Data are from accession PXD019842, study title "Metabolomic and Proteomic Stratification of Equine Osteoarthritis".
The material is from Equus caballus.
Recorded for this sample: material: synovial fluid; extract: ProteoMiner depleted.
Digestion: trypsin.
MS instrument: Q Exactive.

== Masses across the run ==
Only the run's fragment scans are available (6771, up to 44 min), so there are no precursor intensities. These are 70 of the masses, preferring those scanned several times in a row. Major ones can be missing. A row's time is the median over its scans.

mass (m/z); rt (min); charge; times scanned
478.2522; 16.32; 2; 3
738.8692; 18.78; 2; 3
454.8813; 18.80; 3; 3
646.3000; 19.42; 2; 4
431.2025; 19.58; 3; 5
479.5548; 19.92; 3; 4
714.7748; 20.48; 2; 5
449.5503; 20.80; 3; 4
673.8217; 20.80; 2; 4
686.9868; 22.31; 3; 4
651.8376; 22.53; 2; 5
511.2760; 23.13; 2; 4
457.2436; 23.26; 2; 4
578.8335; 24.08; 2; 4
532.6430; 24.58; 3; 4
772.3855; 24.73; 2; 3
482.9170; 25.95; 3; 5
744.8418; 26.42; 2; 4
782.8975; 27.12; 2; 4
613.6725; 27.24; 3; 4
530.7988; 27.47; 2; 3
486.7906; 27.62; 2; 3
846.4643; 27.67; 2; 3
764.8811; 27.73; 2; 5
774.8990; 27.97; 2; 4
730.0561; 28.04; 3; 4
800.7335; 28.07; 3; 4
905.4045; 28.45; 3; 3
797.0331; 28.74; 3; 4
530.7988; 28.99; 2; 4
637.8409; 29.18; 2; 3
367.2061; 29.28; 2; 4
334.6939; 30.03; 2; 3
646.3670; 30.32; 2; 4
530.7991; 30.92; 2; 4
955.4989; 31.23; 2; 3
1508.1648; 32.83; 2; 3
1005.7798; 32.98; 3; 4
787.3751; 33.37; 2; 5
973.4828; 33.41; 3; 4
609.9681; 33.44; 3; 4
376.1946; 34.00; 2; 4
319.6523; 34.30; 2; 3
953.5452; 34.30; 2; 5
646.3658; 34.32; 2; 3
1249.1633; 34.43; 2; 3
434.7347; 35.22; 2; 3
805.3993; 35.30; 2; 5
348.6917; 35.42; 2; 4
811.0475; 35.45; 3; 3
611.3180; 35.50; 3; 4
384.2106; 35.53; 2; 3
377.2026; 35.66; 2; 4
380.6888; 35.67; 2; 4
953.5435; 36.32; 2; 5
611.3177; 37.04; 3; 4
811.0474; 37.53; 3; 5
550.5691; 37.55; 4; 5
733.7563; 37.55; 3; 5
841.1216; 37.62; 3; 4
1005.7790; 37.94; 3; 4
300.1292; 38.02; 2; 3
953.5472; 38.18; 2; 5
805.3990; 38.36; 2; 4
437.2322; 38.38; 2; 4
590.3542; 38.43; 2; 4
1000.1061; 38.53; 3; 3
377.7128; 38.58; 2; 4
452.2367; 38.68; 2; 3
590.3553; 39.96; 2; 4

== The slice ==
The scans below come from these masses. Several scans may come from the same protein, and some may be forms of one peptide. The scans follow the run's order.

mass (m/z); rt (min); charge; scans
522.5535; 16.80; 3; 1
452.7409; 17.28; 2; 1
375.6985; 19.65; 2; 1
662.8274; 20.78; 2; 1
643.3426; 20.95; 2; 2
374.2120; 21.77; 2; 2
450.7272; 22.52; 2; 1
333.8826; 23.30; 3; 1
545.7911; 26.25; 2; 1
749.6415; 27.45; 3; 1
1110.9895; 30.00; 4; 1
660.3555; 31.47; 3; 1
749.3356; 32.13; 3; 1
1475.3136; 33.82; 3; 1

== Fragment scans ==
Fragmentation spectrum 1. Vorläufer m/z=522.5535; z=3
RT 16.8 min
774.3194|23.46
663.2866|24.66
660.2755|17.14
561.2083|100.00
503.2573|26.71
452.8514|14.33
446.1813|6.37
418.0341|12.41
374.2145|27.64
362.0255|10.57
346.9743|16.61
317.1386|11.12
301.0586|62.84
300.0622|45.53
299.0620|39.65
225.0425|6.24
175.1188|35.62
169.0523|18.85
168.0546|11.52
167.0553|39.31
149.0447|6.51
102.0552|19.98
Peak assignments:
mz,ion
102.0552,E immonium
175.1188,y1
317.1386,b2
374.2145,y3
446.1813,b3
503.2573,y4
561.2083,b4
660.2755,b5
663.2866,y5
774.3194,b6
Shortlist:
  RC(cam)EDVNEC(cam)EAQR (confidence 0.99)
From: Fibulin-2 (FBLN2, F6YCN2)

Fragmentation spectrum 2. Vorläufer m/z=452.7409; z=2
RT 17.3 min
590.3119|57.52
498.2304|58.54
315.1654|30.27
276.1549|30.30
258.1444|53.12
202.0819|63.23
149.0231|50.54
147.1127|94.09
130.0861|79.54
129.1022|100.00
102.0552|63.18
Peak assignments:
mz,ion
102.0552,E immonium
129.1022,y1-H2O
130.0861,y1-NH3
147.1127,y1
202.0819,int. SN
258.1444,y2-H2O
276.1549,y2
315.1654,b3
498.2304,b5-H2O
590.3119,y5
Shortlist:
  QSVSNLEK (confidence 0.75)

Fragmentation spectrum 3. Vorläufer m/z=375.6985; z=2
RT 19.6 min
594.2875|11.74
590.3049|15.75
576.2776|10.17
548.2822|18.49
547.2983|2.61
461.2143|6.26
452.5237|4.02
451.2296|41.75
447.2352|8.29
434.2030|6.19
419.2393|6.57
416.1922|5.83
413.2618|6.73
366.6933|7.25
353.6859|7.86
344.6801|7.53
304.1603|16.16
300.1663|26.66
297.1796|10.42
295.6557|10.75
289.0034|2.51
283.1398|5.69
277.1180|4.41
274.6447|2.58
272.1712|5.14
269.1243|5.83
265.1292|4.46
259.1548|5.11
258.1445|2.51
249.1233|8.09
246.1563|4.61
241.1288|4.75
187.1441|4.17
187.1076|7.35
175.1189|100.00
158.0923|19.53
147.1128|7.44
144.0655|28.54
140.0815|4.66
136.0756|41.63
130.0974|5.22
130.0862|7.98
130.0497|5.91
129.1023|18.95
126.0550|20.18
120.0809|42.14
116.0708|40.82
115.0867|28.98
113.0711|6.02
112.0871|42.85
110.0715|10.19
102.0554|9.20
Peak assignments:
mz,ion
102.0554,E immonium
112.0871,R-NH3 immonium
120.0809,F immonium
158.0923,y1-NH3
175.1189,y1
272.1712,a4
283.1398,y5 2+
300.1663,b4
304.1603,y2
366.6933,prec-H2O 2+
419.2393,a5
434.2030,y3-NH3
447.2352,b5
451.2296,y3
548.2822,a6
576.2776,b6
Shortlist:
  KGGGFER (confidence 0.90)
From: Mannosidase alpha class 2C member 1 (MAN2C1, A0A9L0RBJ6)

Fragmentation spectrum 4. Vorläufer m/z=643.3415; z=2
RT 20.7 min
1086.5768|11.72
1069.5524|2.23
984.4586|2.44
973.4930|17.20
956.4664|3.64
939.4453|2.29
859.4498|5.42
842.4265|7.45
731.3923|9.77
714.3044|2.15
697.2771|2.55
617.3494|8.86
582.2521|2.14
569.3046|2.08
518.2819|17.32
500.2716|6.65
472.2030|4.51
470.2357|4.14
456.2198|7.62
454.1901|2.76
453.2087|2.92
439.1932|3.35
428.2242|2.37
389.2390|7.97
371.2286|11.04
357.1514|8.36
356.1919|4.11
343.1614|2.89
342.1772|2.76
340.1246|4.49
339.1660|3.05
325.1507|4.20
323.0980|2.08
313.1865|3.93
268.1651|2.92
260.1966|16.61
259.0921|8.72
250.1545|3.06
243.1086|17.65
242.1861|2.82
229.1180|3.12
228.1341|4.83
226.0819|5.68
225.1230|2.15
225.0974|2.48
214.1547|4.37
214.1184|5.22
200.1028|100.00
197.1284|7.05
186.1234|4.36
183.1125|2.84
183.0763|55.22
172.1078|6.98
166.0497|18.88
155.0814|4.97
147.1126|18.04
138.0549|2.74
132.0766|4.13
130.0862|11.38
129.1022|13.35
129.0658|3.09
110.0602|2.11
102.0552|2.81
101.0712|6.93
Peak assignments:
mz,ion
101.0712,Q immonium
102.0552,E immonium
129.1022,y1-H2O
130.0862,y1-NH3
147.1126,y1
172.1078,a2
183.0763,b2-NH3
186.1234,int. NV-CO
200.1028,b2
214.1184,int. NV
228.1341,int. IN
229.1180,int. VE
242.1861,y2-H2O
243.1086,int. NQ
259.0921,int. EE
260.1966,y2
313.1865,b3
325.1507,int. NVE-H2O
342.1772,int. QNV
343.1614,int. NVE
356.1919,int. QIN
357.1514,int. NQN
371.2286,y3-H2O
389.2390,y3
456.2198,int. NQNV
470.2357,int. INQN
472.2030,int. NVEE
500.2716,y4-H2O
518.2819,y4
617.3494,y5
731.3923,y6
842.4265,y7-NH3
859.4498,y7
956.4664,y8-NH3
973.4930,y8
1069.5524,y9-NH3
1086.5768,y9
Shortlist:
  AQINQNVEELK (confidence 0.99)
From: Apolipoprotein A-IV (APOA4, A0A5F5PEE6)

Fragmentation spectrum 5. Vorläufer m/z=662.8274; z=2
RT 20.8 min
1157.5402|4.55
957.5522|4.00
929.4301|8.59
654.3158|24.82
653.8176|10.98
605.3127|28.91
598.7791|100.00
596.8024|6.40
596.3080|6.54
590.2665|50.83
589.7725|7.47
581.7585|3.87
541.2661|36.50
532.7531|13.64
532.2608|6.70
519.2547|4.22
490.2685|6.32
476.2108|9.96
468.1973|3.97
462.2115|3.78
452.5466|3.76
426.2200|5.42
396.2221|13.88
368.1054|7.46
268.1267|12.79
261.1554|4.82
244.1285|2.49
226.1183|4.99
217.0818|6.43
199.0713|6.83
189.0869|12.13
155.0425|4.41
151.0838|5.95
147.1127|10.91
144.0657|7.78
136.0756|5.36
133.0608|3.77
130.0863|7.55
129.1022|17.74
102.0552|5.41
Peak assignments:
mz,ion
102.0552,E immonium
129.1022,y1-H2O
130.0863,y1-NH3
147.1127,y1
189.0869,a2
199.0713,b2-H2O
217.0818,b2
244.1285,y2-NH3
261.1554,y2
368.1054,b3
476.2108,b8 2+
532.7531,b9 2+
589.7725,b10 2+
596.3080,y10-H2O 2+
596.8024,y10-NH3 2+
605.3127,y10 2+
653.8176,prec-H2O 2+
654.3158,prec-NH3 2+
957.5522,y8
Shortlist:
  DTEGLRQELNK with a sodium ion in place of a proton (+21.982 Da); the site is not settled (confidence 0.90)
From: Apolipoprotein A-I (APOA1, A0A9L0RR06)

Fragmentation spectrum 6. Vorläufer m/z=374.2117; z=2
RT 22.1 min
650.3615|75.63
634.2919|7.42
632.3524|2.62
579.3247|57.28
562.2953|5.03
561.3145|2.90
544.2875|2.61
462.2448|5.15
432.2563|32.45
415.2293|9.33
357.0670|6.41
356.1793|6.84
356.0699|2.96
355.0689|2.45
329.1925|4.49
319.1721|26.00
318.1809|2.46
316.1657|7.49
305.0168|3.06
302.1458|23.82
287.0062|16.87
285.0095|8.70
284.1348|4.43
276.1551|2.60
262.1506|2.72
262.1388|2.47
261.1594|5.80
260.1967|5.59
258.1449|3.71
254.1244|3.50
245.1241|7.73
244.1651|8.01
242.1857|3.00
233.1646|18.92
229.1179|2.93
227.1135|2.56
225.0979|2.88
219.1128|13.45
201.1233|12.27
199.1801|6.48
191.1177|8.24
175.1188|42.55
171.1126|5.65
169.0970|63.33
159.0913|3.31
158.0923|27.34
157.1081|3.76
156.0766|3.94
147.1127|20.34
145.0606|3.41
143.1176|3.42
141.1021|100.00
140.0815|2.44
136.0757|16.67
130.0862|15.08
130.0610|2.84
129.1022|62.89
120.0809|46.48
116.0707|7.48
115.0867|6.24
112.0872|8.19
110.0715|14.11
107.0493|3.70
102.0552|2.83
Peak assignments:
mz,ion
112.0872,R-NH3 immonium
120.0809,F immonium
141.1021,a2
143.1176,int. IG-CO
145.0606,int. GS
157.1081,y1-H2O
158.0923,y1-NH3
169.0970,b2
171.1126,int. IG
175.1188,y1
191.1177,int. AF-CO
219.1128,int. AF
233.1646,int. FI-CO
245.1241,y2-NH3
258.1449,int. IGS
261.1594,int. FI
262.1506,y2
302.1458,y3-NH3
316.1657,b3
318.1809,int. FIG
319.1721,y3
415.2293,y4-NH3
432.2563,y4
561.3145,y5-H2O
562.2953,y5-NH3
579.3247,y5
632.3524,y6-H2O
650.3615,y6
Shortlist:
  PAFIGSR (confidence 0.99)
From: Dickkopf-related protein 3 (DKK3, F6WE78)

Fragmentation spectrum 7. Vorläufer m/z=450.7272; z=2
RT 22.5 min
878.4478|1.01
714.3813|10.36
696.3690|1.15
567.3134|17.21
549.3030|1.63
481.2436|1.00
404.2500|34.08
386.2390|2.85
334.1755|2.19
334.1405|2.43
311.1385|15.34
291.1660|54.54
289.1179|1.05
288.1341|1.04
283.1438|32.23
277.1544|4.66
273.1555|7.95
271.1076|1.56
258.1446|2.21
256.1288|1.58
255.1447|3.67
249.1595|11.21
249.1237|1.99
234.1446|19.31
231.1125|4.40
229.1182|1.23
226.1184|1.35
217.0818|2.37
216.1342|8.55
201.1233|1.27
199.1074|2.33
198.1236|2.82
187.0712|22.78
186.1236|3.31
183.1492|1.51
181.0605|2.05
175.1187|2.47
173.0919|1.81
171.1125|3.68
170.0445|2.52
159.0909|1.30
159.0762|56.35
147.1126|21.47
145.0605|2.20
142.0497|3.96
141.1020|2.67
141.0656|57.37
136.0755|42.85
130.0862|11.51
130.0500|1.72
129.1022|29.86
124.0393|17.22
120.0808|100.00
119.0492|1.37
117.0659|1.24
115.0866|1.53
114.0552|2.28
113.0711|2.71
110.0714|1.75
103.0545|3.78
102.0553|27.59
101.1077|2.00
Peak assignments:
mz,ion
101.1077,K immonium
102.0553,E immonium
117.0659,int. GS-CO
120.0808,F immonium
129.1022,y1-H2O
130.0862,y1-NH3
136.0755,Y immonium
145.0605,int. GS
147.1126,y1
159.0762,a2
171.1125,int. IG
187.0712,b2
216.1342,y2-H2O
234.1446,y2
249.1595,int. YI-CO
258.1446,int. IGS
273.1555,y3-H2O
277.1544,int. YI
283.1438,int. FY-CO
291.1660,y3
311.1385,int. FY
334.1405,b3
334.1755,int. YIG
386.2390,y4-H2O
404.2500,y4
481.2436,int. FYIG
549.3030,y5-H2O
567.3134,y5
696.3690,y6-H2O
714.3813,y6
Shortlist:
  GEFYIGSK (confidence 0.99)
From: Ceruloplasmin (CP, F6PQ46)

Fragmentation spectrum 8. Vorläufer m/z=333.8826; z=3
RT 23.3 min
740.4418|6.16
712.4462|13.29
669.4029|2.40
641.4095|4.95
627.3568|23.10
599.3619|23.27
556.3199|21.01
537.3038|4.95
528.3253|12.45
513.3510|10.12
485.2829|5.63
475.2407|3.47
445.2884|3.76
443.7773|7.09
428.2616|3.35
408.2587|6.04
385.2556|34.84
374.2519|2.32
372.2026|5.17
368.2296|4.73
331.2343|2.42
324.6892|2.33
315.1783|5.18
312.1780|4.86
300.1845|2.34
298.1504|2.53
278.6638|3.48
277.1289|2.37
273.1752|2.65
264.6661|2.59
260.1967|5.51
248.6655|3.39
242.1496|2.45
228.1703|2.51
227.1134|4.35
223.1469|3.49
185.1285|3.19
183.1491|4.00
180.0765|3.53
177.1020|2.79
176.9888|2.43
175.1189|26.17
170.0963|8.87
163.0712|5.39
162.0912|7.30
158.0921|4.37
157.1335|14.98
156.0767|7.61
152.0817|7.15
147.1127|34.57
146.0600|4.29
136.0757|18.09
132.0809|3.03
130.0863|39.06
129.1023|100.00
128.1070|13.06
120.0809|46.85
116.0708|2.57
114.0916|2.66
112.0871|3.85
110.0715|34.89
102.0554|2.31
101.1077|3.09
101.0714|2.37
Peak assignments:
mz,ion
101.0714,Q immonium
101.1077,K immonium
112.0871,R-NH3 immonium
129.1023,y1-H2O
130.0863,y1-NH3
147.1127,y1
157.1335,a2
185.1285,b2
260.1967,y2
331.2343,y3
408.2587,y7 2+
428.2616,b4
443.7773,y8 2+
641.4095,a6
669.4029,b6
712.4462,a7
740.4418,b7
Shortlist:
  LASRLQALK (confidence 0.99)
From: Apolipoprotein A-I (APOA1, A0A9L0RR06)

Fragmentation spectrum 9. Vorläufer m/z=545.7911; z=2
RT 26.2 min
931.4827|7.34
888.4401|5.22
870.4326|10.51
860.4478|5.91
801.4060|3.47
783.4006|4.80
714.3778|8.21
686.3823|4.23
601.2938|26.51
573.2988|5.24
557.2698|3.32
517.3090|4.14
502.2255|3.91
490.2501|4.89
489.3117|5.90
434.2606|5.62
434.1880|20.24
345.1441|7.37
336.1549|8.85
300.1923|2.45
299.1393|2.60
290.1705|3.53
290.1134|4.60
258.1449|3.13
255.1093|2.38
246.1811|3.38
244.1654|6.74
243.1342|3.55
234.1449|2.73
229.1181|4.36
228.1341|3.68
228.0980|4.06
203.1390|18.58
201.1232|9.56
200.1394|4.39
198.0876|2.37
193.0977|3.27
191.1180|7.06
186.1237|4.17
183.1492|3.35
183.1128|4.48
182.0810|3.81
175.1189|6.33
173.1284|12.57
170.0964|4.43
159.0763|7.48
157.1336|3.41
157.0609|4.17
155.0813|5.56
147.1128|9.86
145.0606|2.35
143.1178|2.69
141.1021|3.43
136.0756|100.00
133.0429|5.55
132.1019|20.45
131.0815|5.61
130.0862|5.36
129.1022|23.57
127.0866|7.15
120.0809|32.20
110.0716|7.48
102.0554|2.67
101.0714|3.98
Peak assignments:
mz,ion
102.0554,E immonium
132.1019,y1
203.1390,y2
255.1093,b2-NH3
290.1705,y3
300.1923,int. VLS
502.2255,b4
573.2988,a5
601.2938,b5
686.3823,a6
714.3778,b6
783.4006,b7-H2O
801.4060,b7
860.4478,a8
870.4326,b8-H2O
888.4401,b8
Shortlist:
  DRETVLSSAL (confidence 0.99)
From: Collectin-12 (COLEC12, A0A9L0TQZ5)

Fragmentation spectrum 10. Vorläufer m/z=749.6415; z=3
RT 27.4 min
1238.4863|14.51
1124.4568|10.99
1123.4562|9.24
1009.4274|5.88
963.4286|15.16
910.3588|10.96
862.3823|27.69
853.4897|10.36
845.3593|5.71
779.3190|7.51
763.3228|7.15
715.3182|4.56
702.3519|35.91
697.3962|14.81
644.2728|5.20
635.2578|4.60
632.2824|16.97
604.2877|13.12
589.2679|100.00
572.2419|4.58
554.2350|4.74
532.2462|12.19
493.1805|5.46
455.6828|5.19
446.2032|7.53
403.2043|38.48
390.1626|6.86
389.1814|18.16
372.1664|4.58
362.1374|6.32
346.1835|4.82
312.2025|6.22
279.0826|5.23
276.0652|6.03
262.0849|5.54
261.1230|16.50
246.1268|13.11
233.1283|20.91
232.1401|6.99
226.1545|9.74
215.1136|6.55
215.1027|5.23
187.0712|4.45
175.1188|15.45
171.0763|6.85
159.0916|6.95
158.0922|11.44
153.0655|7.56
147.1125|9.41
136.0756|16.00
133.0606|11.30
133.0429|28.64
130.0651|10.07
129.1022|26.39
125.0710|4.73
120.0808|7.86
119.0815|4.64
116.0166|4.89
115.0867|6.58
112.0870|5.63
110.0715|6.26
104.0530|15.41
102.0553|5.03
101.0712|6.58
Peak assignments:
mz,ion
101.0712,Q immonium
102.0553,E immonium
104.0530,M immonium
112.0870,R-NH3 immonium
133.0429,C(cam) immonium
136.0756,Y immonium
158.0922,y1-NH3
159.0916,W immonium
175.1188,y1
187.0712,int. GE
215.1027,int. VD
215.1136,y2-NH3
232.1401,y2
233.1283,a2
261.1230,b2
262.0849,int. C(cam)T
276.0652,int. DC(cam)
279.0826,int. M(ox)M
346.1835,y3
372.1664,int. QGW
389.1814,b3
403.2043,y4
446.2032,b4
493.1805,int. M(ox)MVD
532.2462,y5
572.2419,y6-NH3
589.2679,y6
604.2877,a5
632.2824,b5
702.3519,y7
715.3182,b6-CH4SO
779.3190,b6
845.3593,y8-NH3
862.3823,y8
910.3588,b7
963.4286,y9
1009.4274,b8
1123.4562,y10
1124.4568,b9
1238.4863,y11
Shortlist:
  PYQGWM(ox)MVDC(cam)TC(cam)LGEGNGR (confidence 0.80)
  PYQGWMM(ox)VDC(cam)TC(cam)LGEGNGR (confidence 0.15)
The peaks do not settle the modification site.
From: Fibronectin (FN1, Q28377)

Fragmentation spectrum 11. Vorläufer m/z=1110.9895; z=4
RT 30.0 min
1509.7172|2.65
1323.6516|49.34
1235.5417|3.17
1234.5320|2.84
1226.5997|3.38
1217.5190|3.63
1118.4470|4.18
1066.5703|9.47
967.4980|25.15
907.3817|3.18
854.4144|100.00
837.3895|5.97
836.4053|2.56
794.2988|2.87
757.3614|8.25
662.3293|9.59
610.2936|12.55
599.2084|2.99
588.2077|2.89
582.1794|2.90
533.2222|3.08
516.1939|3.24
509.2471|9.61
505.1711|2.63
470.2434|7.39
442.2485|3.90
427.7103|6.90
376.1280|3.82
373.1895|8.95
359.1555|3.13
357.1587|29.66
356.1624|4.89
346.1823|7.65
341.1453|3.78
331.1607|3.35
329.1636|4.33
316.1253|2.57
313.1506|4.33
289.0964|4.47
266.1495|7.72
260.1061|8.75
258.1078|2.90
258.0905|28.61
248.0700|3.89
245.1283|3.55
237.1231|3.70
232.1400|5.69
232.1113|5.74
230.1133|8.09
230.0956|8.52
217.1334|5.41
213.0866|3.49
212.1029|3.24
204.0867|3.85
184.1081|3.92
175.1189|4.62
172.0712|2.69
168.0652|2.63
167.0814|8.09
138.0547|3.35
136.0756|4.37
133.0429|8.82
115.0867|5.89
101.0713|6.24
Peak assignments:
mz,ion
101.0713,a1
133.0429,C(cam) immonium
136.0756,Y immonium
172.0712,int. GN
175.1189,y1
212.1029,int. TQ-H2O
217.1334,int. PF-CO
230.0956,int. PC(cam)-CO
230.1133,int. TQ
232.1113,a2
232.1400,y2
245.1283,int. PF
248.0700,int. SC(cam)
258.0905,int. PC(cam)
258.1078,int. QE
260.1061,b2
289.0964,int. C(cam)Q
313.1506,int. TQT-H2O
316.1253,int. NSN
331.1607,int. TQT
341.1453,int. QET-H2O
346.1823,y3
356.1624,b3-NH3
357.1587,int. PC(cam)V
359.1555,int. QET
373.1895,b3
376.1280,int. SC(cam)Q
427.7103,y7 2+
470.2434,int. PC(cam)VL
505.1711,int. SC(cam)QE
509.2471,y4
516.1939,b4-NH3
533.2222,b4
610.2936,y5
662.3293,y11 2+
757.3614,y6
794.2988,b6
836.4053,y7-H2O
837.3895,y7-NH3
854.4144,y7
907.3817,b7
967.4980,y8
1066.5703,y9
1118.4470,b10-NH3
1217.5190,b11-NH3
1226.5997,y10
1234.5320,b11
1235.5417,b11 isotope
1323.6516,y11
1509.7172,y13
Shortlist:
  QMLC(cam)TC(cam)LGNGVSC(cam)QETAVTQTYGGNSNGEPC(cam)VLPFTYNGR (confidence 0.90)
From: Fibronectin (FN1, Q28377)

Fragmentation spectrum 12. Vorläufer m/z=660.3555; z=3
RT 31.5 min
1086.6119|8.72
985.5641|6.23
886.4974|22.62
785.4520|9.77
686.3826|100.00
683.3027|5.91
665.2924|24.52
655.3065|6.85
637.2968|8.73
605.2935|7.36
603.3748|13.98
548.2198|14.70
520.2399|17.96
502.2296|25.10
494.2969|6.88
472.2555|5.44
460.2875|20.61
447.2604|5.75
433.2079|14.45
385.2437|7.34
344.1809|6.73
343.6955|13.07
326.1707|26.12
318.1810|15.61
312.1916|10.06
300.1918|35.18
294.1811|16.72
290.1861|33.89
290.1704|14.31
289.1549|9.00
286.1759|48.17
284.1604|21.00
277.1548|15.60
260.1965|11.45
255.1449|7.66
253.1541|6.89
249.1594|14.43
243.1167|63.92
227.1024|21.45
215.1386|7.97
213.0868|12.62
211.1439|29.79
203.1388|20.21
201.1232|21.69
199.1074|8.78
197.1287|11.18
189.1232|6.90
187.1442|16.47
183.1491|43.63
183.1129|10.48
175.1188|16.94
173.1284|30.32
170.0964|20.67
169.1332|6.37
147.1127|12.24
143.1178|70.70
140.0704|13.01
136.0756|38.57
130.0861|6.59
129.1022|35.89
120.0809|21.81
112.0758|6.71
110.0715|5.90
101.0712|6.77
Peak assignments:
mz,ion
120.0809,F immonium
136.0756,Y immonium
143.1178,a1
175.1188,y1
286.1759,int. VVS
290.1861,a2
294.1811,int. PIT-H2O
300.1918,int. VTV
312.1916,int. PIT
318.1810,b2
326.1707,int. VPE
343.6955,y6 2+
433.2079,b3
460.2875,y4
502.2296,b4-H2O
520.2399,b4
655.3065,a5
665.2924,b5-H2O
683.3027,b5
686.3826,y6
785.4520,y7
886.4974,y8
985.5641,y9
1086.6119,y10
Shortlist:
  (cam)-LFDSYPITVTVPEVVSR (confidence 0.75)
From: Clusterin (CLU, Q29482), if the peptide is right

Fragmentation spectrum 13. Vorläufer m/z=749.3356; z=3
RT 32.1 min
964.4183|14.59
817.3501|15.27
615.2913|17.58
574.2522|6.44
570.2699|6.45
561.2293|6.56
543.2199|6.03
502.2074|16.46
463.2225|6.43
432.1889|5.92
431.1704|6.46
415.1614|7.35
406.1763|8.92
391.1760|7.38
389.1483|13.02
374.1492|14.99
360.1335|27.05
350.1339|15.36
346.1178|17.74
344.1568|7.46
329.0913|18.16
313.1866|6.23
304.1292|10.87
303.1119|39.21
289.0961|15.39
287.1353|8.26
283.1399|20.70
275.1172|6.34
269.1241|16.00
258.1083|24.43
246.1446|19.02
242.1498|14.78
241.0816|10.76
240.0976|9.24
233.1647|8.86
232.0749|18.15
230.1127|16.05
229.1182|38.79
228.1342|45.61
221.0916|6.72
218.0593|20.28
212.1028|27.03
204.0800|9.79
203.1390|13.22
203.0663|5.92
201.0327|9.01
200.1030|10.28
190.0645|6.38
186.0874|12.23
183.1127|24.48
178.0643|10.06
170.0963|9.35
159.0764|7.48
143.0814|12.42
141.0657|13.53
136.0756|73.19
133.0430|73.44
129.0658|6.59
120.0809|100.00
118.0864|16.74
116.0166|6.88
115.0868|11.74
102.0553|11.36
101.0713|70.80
Peak assignments:
mz,ion
101.0713,Q immonium
102.0553,E immonium
115.0868,a2
118.0864,y1
120.0809,F immonium
133.0430,C(cam) immonium
136.0756,Y immonium
143.0814,b2
228.1342,y2-H2O
229.1182,y2-NH3
246.1446,y2
269.1241,int. GTQ-H2O
275.1172,a3
287.1353,int. GTQ
303.1119,b3
313.1866,int. AQL
344.1568,int. GTQG
346.1178,int. QGC(cam)
350.1339,int. SDF
360.1335,int. C(cam)AQ
374.1492,b4
389.1483,y3-NH3
406.1763,y3
431.1704,int. AC(cam)AQ
502.2074,b5
615.2913,b6
817.3501,b8
964.4183,b9
Shortlist:
  AAC(cam)AQLSDFLQEYGTQGC(cam)QV (confidence 0.99)
From: C4a anaphylatoxin (LOC100059239, A0A9L0R7H5)

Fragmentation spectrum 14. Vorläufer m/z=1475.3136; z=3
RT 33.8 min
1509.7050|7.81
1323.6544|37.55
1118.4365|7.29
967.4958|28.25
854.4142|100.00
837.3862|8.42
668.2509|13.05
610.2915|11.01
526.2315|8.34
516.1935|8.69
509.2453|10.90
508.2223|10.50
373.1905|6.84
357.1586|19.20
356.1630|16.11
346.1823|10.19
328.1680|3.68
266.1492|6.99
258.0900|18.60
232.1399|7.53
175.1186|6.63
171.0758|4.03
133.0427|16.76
Compared with scan 11, this peptide measures about 17.01 Da lighter. The peaks in common include that scan's y2, y3, y4, y5, y7, y8, y11 and y13.
Peak assignments:
mz,ion
133.0427,C(cam) immonium
175.1186,y1
232.1399,y2
258.0900,int. PC(cam)
328.1680,a3
346.1823,y3
356.1630,b3
357.1586,int. PC(cam)V
373.1905,int. C(cam)VL
509.2453,y4
516.1935,b4
526.2315,int. FTYN
610.2915,y5
837.3862,y7-NH3
854.4142,y7
967.4958,y8
1118.4365,b10
1323.6544,y11
1509.7050,y13
Shortlist:
  (pyro)-QMLC(cam)TC(cam)LGNGVSC(cam)QETAVTQTYGGNSNGEPC(cam)VLPFTYNGR (confidence 0.90)
From: Fibronectin (FN1, Q28377)

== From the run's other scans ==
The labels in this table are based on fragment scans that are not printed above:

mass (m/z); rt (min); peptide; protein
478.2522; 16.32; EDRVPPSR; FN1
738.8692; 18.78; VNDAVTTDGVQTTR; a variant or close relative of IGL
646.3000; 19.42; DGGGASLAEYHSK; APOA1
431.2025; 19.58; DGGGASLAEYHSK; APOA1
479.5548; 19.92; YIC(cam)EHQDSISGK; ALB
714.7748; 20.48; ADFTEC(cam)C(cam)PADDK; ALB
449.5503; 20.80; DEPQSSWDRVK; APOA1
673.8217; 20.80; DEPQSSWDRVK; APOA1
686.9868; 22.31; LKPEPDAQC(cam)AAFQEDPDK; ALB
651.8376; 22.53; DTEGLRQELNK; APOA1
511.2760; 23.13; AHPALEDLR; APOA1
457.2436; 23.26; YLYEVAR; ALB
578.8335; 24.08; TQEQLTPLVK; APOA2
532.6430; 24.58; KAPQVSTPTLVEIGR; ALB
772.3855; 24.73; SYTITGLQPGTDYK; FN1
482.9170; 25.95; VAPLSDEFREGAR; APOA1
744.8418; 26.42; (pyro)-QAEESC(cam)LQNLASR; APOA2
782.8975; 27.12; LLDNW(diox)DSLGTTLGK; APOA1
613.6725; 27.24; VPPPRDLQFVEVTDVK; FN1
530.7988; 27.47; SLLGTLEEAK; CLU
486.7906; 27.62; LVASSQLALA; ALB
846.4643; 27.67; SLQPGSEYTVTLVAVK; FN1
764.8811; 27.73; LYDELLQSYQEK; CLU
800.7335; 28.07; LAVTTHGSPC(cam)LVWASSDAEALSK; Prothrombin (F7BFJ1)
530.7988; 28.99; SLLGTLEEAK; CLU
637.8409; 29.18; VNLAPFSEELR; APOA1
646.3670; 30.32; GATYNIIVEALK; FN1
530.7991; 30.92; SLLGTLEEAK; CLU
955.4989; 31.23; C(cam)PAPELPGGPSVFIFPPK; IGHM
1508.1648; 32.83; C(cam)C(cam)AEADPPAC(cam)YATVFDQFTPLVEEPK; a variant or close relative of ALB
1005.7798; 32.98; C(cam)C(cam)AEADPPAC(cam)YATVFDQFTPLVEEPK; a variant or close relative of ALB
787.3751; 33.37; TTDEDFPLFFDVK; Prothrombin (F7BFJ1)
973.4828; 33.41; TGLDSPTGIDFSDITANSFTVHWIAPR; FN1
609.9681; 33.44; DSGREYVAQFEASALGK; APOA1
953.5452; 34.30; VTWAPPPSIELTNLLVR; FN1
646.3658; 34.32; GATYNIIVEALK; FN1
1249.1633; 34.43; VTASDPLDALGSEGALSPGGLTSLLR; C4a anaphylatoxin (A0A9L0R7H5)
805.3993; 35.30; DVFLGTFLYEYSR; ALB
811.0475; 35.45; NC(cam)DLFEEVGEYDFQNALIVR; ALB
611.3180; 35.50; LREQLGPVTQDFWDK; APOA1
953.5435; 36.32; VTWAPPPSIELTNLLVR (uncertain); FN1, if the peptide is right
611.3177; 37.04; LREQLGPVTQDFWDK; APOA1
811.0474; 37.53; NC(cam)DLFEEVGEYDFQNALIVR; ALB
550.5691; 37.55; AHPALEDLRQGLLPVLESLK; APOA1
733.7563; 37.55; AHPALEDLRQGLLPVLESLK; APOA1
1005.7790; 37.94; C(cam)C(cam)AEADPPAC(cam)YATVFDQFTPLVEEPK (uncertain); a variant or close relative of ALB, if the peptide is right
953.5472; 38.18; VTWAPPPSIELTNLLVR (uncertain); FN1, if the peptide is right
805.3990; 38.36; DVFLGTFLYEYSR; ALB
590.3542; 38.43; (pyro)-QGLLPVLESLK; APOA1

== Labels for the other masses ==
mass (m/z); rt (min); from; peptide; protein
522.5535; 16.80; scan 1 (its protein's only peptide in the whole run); RC(cam)EDVNEC(cam)EAQR; FBLN2 (rests on one peptide)
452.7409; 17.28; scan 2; QSVSNLEK (uncertain); -
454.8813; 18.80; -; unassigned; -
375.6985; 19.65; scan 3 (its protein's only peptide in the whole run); KGGGFER; MAN2C1 (rests on one peptide)
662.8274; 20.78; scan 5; DTEGLRQELNK and a sodium ion in place of a proton (+21.982 Da), position not fixed by the fragments; APOA1
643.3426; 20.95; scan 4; AQINQNVEELK; APOA4
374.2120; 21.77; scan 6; PAFIGSR; DKK3
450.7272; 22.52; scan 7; GEFYIGSK; Ceruloplasmin (F6PQ46)
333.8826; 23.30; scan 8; LASRLQALK; APOA1
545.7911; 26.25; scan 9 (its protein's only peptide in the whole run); DRETVLSSAL; COLEC12 (rests on one peptide)
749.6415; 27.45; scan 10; PYQGWM(ox)MVDC(cam)TC(cam)LGEGNGR (site uncertain); FN1
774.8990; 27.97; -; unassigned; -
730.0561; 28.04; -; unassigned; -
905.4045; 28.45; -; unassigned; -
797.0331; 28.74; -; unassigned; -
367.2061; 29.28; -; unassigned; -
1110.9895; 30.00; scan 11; QMLC(cam)TC(cam)LGNGVSC(cam)QETAVTQTYGGNSNGEPC(cam)VLPFTYNGR; FN1
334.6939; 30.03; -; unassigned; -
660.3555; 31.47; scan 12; (cam)-LFDSYPITVTVPEVVSR (uncertain); CLU, if the peptide is right
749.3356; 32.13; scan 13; AAC(cam)AQLSDFLQEYGTQGC(cam)QV; C4a anaphylatoxin (A0A9L0R7H5)
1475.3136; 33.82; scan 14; (pyro)-QMLC(cam)TC(cam)LGNGVSC(cam)QETAVTQTYGGNSNGEPC(cam)VLPFTYNGR; FN1
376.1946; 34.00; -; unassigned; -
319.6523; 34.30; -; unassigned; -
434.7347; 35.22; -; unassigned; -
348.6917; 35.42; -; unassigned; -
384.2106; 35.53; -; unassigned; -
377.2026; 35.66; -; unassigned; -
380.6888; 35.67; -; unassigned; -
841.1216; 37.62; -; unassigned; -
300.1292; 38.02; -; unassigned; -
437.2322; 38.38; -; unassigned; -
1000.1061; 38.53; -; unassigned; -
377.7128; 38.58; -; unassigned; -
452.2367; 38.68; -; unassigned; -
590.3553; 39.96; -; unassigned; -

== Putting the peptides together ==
- Scans 5 and 8: 2 peptides of Apolipoprotein A-I (APOA1, A0A9L0RR06). These scans cover residues 101-111 and 182-190 of its 251 residues.
- Scans 10, 11 and 14: 2 peptides of Fibronectin (FN1, Q28377). These scans cover residues 204-222 and 330-369 of its 2477 residues.